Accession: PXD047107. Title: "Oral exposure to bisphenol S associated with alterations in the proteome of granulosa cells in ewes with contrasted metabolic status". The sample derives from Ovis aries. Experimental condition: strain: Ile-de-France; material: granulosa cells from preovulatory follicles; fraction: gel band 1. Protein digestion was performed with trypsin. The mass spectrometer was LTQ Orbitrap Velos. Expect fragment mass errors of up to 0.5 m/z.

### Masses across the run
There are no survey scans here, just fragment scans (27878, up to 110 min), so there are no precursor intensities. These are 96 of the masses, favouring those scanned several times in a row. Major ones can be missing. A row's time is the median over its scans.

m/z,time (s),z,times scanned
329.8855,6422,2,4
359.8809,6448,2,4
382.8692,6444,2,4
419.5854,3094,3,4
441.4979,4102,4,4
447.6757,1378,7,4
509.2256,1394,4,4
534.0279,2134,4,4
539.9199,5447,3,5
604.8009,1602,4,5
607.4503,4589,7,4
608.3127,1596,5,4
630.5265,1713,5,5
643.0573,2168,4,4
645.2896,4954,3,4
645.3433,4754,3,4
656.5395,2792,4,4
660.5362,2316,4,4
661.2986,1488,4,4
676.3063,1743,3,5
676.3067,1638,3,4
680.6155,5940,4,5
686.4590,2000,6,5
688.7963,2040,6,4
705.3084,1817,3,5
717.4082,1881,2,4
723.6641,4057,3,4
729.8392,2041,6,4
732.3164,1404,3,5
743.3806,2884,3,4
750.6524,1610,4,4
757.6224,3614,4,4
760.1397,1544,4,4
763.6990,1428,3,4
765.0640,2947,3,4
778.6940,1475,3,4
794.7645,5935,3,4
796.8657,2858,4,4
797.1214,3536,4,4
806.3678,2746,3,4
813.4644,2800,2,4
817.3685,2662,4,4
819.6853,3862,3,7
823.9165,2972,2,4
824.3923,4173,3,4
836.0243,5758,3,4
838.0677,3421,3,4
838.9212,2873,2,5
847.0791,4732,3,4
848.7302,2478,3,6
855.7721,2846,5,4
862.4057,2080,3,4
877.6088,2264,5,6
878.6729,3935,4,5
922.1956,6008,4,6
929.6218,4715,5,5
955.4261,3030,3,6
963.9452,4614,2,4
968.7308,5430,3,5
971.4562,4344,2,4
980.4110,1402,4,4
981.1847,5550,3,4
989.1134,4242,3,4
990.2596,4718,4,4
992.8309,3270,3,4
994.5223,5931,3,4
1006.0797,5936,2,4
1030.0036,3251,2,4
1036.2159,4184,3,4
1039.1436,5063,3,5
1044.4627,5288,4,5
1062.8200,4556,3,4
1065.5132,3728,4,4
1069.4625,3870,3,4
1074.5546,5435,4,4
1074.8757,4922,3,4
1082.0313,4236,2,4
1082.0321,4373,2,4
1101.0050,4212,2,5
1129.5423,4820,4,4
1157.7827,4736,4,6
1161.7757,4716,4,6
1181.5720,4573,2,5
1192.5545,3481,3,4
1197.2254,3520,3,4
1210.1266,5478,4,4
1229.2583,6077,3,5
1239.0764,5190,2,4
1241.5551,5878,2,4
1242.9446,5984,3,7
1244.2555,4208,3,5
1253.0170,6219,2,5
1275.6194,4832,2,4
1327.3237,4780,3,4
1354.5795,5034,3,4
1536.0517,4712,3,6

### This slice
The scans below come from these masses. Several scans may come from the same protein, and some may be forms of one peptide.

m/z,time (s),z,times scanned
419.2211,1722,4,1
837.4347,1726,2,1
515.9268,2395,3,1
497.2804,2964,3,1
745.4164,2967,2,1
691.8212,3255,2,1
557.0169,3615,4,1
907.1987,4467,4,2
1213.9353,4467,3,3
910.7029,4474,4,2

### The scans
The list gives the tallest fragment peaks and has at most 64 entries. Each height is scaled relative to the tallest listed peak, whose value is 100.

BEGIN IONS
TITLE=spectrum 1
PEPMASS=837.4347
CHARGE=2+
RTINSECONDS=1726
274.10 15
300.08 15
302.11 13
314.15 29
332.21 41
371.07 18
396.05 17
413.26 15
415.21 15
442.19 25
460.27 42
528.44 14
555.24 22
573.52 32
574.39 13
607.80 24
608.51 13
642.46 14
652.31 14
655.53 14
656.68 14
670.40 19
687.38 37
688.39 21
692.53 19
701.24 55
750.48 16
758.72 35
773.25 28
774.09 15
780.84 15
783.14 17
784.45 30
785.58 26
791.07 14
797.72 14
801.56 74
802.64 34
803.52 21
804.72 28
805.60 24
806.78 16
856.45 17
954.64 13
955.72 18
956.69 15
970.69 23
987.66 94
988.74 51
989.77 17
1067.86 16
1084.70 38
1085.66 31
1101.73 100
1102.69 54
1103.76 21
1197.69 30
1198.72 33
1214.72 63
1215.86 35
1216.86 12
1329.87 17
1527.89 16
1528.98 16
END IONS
Ions assigned:
m/z 332.21: y3 +GKK
m/z 573.52: y5 +LK
m/z 801.56: y7 +NN
m/z 987.66: y8 +W
m/z 1101.73: y9 +N
m/z 1214.72: y10 +L
m/z 1329.87: y11 +D
m/z 701.24: y12++ +A
m/z 758.72: y13++ +D
m/z 274.10: b3 +ASD
m/z 1527.89: b14
m/z 442.19: b5-H2O
m/z 555.24: b6-H2O
m/z 856.45: b8-NH3
m/z 460.27: b5 or y4
m/z 670.40: b7-NH3 or y6-NH3
m/z 687.38: b7 or y6
m/z 1197.69: b11-NH3 or y10-NH3
m/z 574.39: y5 isotope
m/z 802.64: y7 isotope
m/z 988.74: y8 isotope
m/z 1102.69: y9 isotope
m/z 1215.86: y10 isotope
m/z 1528.98: b14 isotope
Peptide call: ASDADLNWNNLKGKK, probability 99%

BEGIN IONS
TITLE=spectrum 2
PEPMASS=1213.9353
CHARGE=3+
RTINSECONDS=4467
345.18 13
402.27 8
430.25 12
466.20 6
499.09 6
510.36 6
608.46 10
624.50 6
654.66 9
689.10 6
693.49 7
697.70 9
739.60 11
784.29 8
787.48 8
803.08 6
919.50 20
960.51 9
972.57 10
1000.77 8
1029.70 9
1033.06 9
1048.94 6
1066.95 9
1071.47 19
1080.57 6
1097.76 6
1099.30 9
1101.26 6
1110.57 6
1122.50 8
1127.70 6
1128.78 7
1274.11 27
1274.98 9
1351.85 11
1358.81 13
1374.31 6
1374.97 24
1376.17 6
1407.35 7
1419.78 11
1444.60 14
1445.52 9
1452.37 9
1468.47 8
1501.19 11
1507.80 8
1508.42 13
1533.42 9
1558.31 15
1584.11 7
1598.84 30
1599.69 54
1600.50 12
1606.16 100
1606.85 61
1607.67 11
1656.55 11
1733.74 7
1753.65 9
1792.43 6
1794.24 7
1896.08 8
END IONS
Ions assigned:
m/z 919.50: y9
m/z 1374.97: y13
m/z 1444.60: y26++
m/z 1501.19: y27++ +L
m/z 1598.84: y29++ +PV
m/z 1733.74: y32++ +GLV
m/z 1029.70: y10-H2O
m/z 1066.95: b19-H2O++
m/z 345.18: y3 or b3
m/z 1099.30: y30+++ or b30+++
m/z 1376.17: y13 isotope
Peptide call: C[Propionamide]GLVPVLAENYETEGTDC[Carbamidomethyl]KDTPEKGYLAVAVVK, probability 35%; else none of these, probability 65%

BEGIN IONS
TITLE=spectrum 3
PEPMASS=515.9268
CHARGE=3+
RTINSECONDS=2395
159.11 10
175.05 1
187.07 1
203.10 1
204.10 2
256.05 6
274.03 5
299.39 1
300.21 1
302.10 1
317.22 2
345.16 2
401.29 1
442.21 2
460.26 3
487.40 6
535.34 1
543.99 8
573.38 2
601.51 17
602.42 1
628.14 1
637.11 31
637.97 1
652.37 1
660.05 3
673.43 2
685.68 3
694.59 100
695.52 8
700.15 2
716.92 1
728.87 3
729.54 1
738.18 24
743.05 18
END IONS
Compared with scan 1, the neutral mass is about 128.10 Da lighter. The peaks in common include that scan's b3. Moved by the same mass, divided by the ion's charge: scan 1's y3 to 204.10 (y2 here), y12++ to 637.11 (y11++ here), y13++ to 694.59 (y12++ here).
Ions assigned:
m/z 204.10: y2 +GK
m/z 487.40: y8++
m/z 543.99: y9++ +L
m/z 601.51: y10++ +D
m/z 637.11: y11++ +A
m/z 694.59: y12++ +D
m/z 738.18: y13++ +S
m/z 274.03: b3 +ASD
m/z 460.26: b5 +AD
m/z 728.87: y13-H2O++
m/z 256.05: b3-H2O
Peptide call: ASDADLNWNNLKGK, probability 99%

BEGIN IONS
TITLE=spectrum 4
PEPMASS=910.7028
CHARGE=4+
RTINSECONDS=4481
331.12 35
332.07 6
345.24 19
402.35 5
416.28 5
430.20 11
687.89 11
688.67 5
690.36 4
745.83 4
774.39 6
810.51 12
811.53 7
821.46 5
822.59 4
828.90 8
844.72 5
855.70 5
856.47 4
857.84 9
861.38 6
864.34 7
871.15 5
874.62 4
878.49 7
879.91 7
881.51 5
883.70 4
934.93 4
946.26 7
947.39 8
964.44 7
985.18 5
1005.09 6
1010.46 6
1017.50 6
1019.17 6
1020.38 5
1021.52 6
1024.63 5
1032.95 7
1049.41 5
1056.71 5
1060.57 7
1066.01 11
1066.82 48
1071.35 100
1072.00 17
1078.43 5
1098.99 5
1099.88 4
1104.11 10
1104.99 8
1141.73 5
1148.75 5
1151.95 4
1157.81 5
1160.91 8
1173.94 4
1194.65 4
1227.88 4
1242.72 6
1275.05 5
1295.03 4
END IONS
Ions assigned:
m/z 345.24: y3 +VVK
m/z 416.28: y4 +A
m/z 687.89: y13++
m/z 1071.35: y29+++
m/z 1104.11: y30+++ +V
m/z 1160.91: y32+++ +GL
m/z 331.12: b3 +C[Carbamidomethyl]GL
m/z 430.20: b4 +V
m/z 810.51: b8
m/z 1066.82: b19-H2O++
m/z 811.53: b8 isotope
Peptide call: C[Carbamidomethyl]GLVPVLAENYETEGTDC[Carbamidomethyl]K[Methyl]DTPEKGYLAVAVVK, probability 5%; else C[Carbamidomethyl]GLVPVLAENYETEGTDC[Carbamidomethyl]KD[Methyl]TPEKGYLAVAVVK, probability 5%; else C[Carbamidomethyl]GLVPVLAENYETEGTD[Methyl]C[Carbamidomethyl]KDTPEKGYLAVAVVK, probability 5%; else C[Carbamidomethyl]GLVPVLAE[Methyl]NYETEGTDC[Carbamidomethyl]KDTPEKGYLAVAVVK, probability 5%; else none of these, probability 80%
The doubt is over which residue is modified.

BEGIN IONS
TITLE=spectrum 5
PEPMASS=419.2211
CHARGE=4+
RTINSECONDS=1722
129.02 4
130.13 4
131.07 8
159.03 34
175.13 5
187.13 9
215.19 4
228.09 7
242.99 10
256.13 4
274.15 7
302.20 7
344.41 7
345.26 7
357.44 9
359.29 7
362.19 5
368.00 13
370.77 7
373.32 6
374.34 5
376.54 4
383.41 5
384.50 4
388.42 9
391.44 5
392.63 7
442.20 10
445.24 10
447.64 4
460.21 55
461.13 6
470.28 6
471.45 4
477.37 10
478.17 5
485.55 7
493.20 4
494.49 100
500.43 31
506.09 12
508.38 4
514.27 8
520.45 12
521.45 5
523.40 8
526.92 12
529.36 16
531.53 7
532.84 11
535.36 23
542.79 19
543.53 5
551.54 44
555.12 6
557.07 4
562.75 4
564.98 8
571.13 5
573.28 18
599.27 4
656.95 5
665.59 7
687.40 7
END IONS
Ions assigned:
m/z 368.00: y9+++
m/z 506.09: y13+++
m/z 274.15: b3 +ASD
m/z 131.07: a2
m/z 442.20: b5-H2O or y4-H2O
m/z 460.21: y4 or b5
m/z 494.49: y8++ or b9++
m/z 551.54: y9++ or b10++
m/z 573.28: y5 or b6
Peptide call: ASDADLNWNNLKGKK, probability 98%

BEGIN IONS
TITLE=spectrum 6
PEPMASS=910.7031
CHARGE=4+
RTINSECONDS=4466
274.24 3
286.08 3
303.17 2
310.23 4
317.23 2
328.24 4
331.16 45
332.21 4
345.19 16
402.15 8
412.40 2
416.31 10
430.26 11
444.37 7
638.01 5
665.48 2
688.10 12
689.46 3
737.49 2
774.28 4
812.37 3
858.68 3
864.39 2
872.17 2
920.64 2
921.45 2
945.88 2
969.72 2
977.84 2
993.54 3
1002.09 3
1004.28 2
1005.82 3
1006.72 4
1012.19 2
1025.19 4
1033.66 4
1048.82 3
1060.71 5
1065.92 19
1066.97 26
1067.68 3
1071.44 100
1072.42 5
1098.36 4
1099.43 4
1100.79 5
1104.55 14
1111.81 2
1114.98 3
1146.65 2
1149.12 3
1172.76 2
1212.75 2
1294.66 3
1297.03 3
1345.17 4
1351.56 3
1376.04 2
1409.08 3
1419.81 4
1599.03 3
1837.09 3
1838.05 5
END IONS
Ions assigned:
m/z 345.19: y3 +VVK
m/z 416.31: y4 +A
m/z 688.10: y13++
m/z 1212.75: y22++
m/z 331.16: b3 +C[Carbamidomethyl]GL
m/z 430.26: b4 +V
m/z 1012.19: b18++
m/z 1297.03: b23++
m/z 328.24: y3-NH3
m/z 921.45: b9-H2O
m/z 1066.97: b19-H2O++
m/z 303.17: a3
Peptide call: C[Carbamidomethyl]GLVPVLAENYETEGTD[Methyl]C[Carbamidomethyl]KDTPEKGYLAVAVVK, probability 10%; else C[Carbamidomethyl]GLVPVLAENYETEGTDC[Carbamidomethyl]KD[Methyl]TPEKGYLAVAVVK, probability 5%; else C[Carbamidomethyl]GLVPVLAENYETE[Methyl]GTDC[Carbamidomethyl]KDTPEKGYLAVAVVK, probability 5%; else C[Carbamidomethyl]GLVPVLAENYETEGTDC[Carbamidomethyl]K[Methyl]DTPEKGYLAVAVVK, probability 5%; else none of these, probability 75%
The doubt is over which residue is modified.

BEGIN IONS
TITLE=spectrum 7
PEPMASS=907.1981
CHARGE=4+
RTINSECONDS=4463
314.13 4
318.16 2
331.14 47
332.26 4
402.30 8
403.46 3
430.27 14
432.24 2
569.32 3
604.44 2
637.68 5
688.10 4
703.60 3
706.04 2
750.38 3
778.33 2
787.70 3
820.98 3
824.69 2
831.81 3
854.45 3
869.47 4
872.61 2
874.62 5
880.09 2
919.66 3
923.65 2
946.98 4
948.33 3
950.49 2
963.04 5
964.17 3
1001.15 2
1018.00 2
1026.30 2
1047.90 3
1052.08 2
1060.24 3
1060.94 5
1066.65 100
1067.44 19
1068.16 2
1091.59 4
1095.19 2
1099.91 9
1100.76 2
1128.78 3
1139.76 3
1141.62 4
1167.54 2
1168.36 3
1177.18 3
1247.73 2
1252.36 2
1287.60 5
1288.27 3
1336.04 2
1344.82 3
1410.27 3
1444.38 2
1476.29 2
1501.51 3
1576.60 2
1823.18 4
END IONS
Ions assigned:
m/z 919.66: y9
m/z 1047.90: y10 +K
m/z 688.10: y13++ +TPE
m/z 946.98: y17++
m/z 1026.30: y19++ +GT
m/z 1444.38: y26++
m/z 1066.65: y29+++ +PVL
m/z 331.14: b3 +C[Carbamidomethyl]GL
m/z 430.27: b4 +V
m/z 1177.18: b21++
Peptide call: C[Carbamidomethyl]GLVPVLAENYETEGTDC[Carbamidomethyl]KDTPEKGYLAVAVVK, probability 90%

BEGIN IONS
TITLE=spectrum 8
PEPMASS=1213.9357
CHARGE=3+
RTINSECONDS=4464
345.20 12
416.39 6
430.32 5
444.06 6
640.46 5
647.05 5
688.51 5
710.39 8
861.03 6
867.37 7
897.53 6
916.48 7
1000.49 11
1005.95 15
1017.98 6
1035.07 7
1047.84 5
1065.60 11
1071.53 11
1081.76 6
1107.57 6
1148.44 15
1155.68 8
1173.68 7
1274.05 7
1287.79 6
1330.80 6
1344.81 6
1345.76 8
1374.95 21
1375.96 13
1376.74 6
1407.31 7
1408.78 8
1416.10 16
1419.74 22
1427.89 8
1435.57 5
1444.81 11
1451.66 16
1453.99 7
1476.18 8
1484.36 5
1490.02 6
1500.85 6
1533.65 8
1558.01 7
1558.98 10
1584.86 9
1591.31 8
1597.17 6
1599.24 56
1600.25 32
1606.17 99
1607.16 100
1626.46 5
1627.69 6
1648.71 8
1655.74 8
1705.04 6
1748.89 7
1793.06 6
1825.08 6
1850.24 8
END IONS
Ions assigned:
m/z 345.20: y3 +VVK
m/z 416.39: y4 +A
m/z 1047.84: y10
m/z 1374.95: y13 +TPE
m/z 1490.02: y14 +D
m/z 1148.44: y21++
m/z 1416.10: y25++
m/z 1451.66: y26++ +A
m/z 1005.95: y27+++ +L
m/z 1606.17: y29++ +PV
m/z 1655.74: y30++ +V
m/z 430.32: b4
m/z 1345.76: b12
m/z 867.37: b16++
m/z 1648.71: b30++
m/z 1375.96: y13 isotope
Peptide call: C[Carbamidomethyl]GLVPVLAENYETEGTD[Methyl]C[Carbamidomethyl]KDTPEKGYLAVAVVK, probability 10%; else C[Carbamidomethyl]GLVPVLAENYETEGTDC[Carbamidomethyl]K[Methyl]DTPEKGYLAVAVVK, probability 10%; else C[Carbamidomethyl]GLVPVLAENYETE[Methyl]GTDC[Carbamidomethyl]KDTPEKGYLAVAVVK, probability 5%; else none of these, probability 75%
The doubt is over which residue is modified.

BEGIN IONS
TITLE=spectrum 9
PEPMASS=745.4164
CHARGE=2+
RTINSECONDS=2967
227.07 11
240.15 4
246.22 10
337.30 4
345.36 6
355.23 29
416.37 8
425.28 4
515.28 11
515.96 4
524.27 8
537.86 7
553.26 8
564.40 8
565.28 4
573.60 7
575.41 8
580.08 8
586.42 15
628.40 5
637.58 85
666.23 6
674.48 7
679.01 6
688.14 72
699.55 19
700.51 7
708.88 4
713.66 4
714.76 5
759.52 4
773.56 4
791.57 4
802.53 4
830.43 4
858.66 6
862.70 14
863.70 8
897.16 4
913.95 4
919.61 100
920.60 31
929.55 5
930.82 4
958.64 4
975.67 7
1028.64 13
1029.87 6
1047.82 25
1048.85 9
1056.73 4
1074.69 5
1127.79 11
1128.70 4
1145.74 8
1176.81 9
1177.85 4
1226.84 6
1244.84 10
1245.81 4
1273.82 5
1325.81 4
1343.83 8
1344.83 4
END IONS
Compared with scan 7, this peptide measures about 2135.95 Da lighter. Shared peaks include scan 7's y9, y10 and y13++.
Ions assigned:
m/z 246.22: y2 +VK
m/z 345.36: y3 +V
m/z 416.37: y4 +A
m/z 515.28: y5 +V
m/z 586.42: y6 +A
m/z 699.55: y7 +L
m/z 862.70: y8 +Y
m/z 919.61: y9 +G
m/z 1047.82: y10 +K
m/z 1176.81: y11 +E
m/z 1273.82: y12 +P
m/z 637.58: y12++
m/z 688.14: y13++ +T
m/z 628.40: b6
m/z 791.57: b7 +Y
m/z 975.67: b9 +LA
m/z 1074.69: b10 +V
m/z 1145.74: b11 +A
m/z 1244.84: b12 +V
m/z 1343.83: b13 +V
m/z 425.28: b4-H2O
m/z 553.26: b5-H2O
m/z 773.56: b7-H2O
m/z 958.64: b9-NH3
m/z 1056.73: b10-H2O
m/z 1127.79: b11-H2O
m/z 1226.84: b12-H2O
m/z 1325.81: b13-H2O
m/z 700.51: y7 isotope
m/z 863.70: y8 isotope
m/z 920.60: y9 isotope
m/z 1048.85: y10 isotope
m/z 1177.85: y11 isotope
m/z 1245.81: b12 isotope
m/z 1344.83: b13 isotope
Peptide call: DTPEKGYLAVAVVK, probability 99%

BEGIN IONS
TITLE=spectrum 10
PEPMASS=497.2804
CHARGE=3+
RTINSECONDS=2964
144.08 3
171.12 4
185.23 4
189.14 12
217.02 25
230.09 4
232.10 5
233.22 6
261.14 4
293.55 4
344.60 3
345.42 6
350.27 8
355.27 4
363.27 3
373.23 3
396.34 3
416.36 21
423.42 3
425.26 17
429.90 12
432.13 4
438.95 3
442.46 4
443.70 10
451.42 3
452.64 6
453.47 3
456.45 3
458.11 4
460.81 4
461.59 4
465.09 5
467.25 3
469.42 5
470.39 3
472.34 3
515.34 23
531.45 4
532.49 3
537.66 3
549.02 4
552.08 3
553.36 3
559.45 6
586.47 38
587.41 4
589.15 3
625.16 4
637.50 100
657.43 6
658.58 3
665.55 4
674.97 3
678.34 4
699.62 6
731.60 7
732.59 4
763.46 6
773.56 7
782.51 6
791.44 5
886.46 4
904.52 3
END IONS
The same neutral mass as scan 9, in a different charge state and at about the same time. Recurring here: scan 9's b7, y3, y4, y5, y6, y7 and y12++.
Ions assigned:
m/z 345.42: y3 +VVK
m/z 416.36: y4 +A
m/z 515.34: y5 +V
m/z 586.47: y6 +A
m/z 699.62: y7 +L
m/z 637.50: y12++
m/z 217.02: b2 +DT
m/z 791.44: b7
m/z 904.52: b8 +L
m/z 425.26: b4-H2O
m/z 553.36: b5-H2O
m/z 443.70: b8-H2O++
m/z 189.14: a2
m/z 587.41: y6 isotope
Peptide call: DTPEKGYLAVAVVK, probability 99%

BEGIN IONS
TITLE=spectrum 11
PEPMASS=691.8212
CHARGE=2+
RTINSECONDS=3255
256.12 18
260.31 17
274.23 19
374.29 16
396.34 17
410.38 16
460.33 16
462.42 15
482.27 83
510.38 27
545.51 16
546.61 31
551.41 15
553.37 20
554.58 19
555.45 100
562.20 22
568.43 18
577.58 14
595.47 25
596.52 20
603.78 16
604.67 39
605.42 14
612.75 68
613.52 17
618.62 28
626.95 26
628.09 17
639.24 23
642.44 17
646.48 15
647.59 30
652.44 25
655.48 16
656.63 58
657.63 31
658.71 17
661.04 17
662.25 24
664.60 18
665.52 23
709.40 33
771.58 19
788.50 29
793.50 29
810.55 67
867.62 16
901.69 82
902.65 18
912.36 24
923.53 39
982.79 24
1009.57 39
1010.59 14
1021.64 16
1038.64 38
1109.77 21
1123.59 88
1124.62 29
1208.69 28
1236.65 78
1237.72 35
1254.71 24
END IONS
Relative to scan 3, the neutral mass is about 163.13 Da lighter. Shared peaks include scan 3's b3. Moved by the same mass, divided by the ion's charge: that scan's y11++ to 555.45 (y9++ here), y13++ to 656.63 (y11++ here).
Ions assigned:
m/z 260.31: y2 +LK
m/z 374.29: y3 +N
m/z 788.50: y6 +NWN
m/z 901.69: y7 +L
m/z 1038.64: y8 +D[Cation:Na]
m/z 1109.77: y9 +A
m/z 555.45: y9++
m/z 656.63: y11++ +SD
m/z 274.23: b3 +ASD
m/z 482.27: b5 +AD[Cation:Na]
m/z 595.47: b6 +L
m/z 709.40: b7 +N
m/z 1009.57: b9 +WN
m/z 1123.59: b10 +N
m/z 1236.65: b11 +L
m/z 1021.64: y8-NH3
m/z 256.12: b3-H2O
m/z 1208.69: a11
m/z 902.65: y7 isotope
m/z 1010.59: b9 isotope
m/z 1124.62: b10 isotope
m/z 1237.72: b11 isotope
Peptide call: ASDADLNWNNLK, carrying a sodium ion in place of a proton (+21.982 Da) at an undetermined site, probability 90%

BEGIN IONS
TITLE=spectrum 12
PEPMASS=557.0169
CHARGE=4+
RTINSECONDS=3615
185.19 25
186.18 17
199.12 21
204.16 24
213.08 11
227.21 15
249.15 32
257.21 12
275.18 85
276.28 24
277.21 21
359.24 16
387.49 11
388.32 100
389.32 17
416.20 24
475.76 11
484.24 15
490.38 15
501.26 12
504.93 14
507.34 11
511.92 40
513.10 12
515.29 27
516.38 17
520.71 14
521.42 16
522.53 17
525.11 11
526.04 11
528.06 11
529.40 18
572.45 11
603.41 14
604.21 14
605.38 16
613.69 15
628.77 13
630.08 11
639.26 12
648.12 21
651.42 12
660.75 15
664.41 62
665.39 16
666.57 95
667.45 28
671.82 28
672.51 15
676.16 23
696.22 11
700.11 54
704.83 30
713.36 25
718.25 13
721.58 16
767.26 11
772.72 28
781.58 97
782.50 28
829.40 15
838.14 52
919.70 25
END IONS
Ions assigned:
m/z 204.16: y2 +GK
m/z 275.18: y3 +A
m/z 388.32: y4 +I
m/z 664.41: y6 +LY
m/z 721.58: y13++
m/z 704.83: y20+++
m/z 213.08: b2 +IV
m/z 713.36: b7
m/z 700.11: b14++
m/z 781.58: b15++ +Y
m/z 838.14: b16++ +L
m/z 919.70: b17++ +Y
m/z 257.21: y3-H2O
m/z 185.19: a2
m/z 389.32: y4 isotope
m/z 665.39: y6 isotope
Peptide call: IVKGEADAM[Oxidation]SLDGGYLYIAGK with a calcium ion in place of two protons (+37.947 Da); the site is not settled, probability 90%

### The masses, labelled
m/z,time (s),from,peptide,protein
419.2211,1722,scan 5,ASDADLNWNNLKGKK,Signal recognition particle receptor subunit beta (A0A836AQP3)
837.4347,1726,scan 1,ASDADLNWNNLKGKK,Signal recognition particle receptor subunit beta (A0A836AQP3)
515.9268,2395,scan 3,ASDADLNWNNLKGK,Signal recognition particle receptor subunit beta (A0A836AQP3)
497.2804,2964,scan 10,DTPEKGYLAVAVVK,Signal recognition particle receptor subunit beta (A0A836AQP3)
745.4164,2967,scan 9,DTPEKGYLAVAVVK,Signal recognition particle receptor subunit beta (A0A836AQP3)
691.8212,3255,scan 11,ASDADLNWNNLK + a sodium ion in place of a proton (+21.982 Da) (site open),Signal recognition particle receptor subunit beta (A0A836AQP3)
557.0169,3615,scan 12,IVKGEADAM[Oxidation]SLDGGYLYIAGK + a calcium ion in place of two protons (+37.947 Da) (site open),Signal recognition particle receptor subunit beta (A0A836AQP3)
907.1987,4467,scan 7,C[Carbamidomethyl]GLVPVLAENYETEGTDC[Carbamidomethyl]KDTPEKGYLAVAVVK,Signal recognition particle receptor subunit beta (A0A836AQP3)
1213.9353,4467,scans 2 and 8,C[Propionamide]GLVPVLAENYETEGTDC[Carbamidomethyl]KDTPEKGYLAVAVVK (only a guess),"Signal recognition particle receptor subunit beta (A0A836AQP3), if the peptide is right"
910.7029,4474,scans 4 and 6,C[Carbamidomethyl]GLVPVLAENYETEGTD[Methyl]C[Carbamidomethyl]KDTPEKGYLAVAVVK (only a guess),"Signal recognition particle receptor subunit beta (A0A836AQP3), if the peptide is right"

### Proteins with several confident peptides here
- Scans 1, 3, 5, 7, 9, 10, 11 and 12: 6 peptides of Signal recognition particle receptor subunit beta (JEQ12_001804, A0A836AQP3). These scans cover residues 1081-1149 of its 1662 residues. Scans 2, 4, 6 and 8 may belong here too.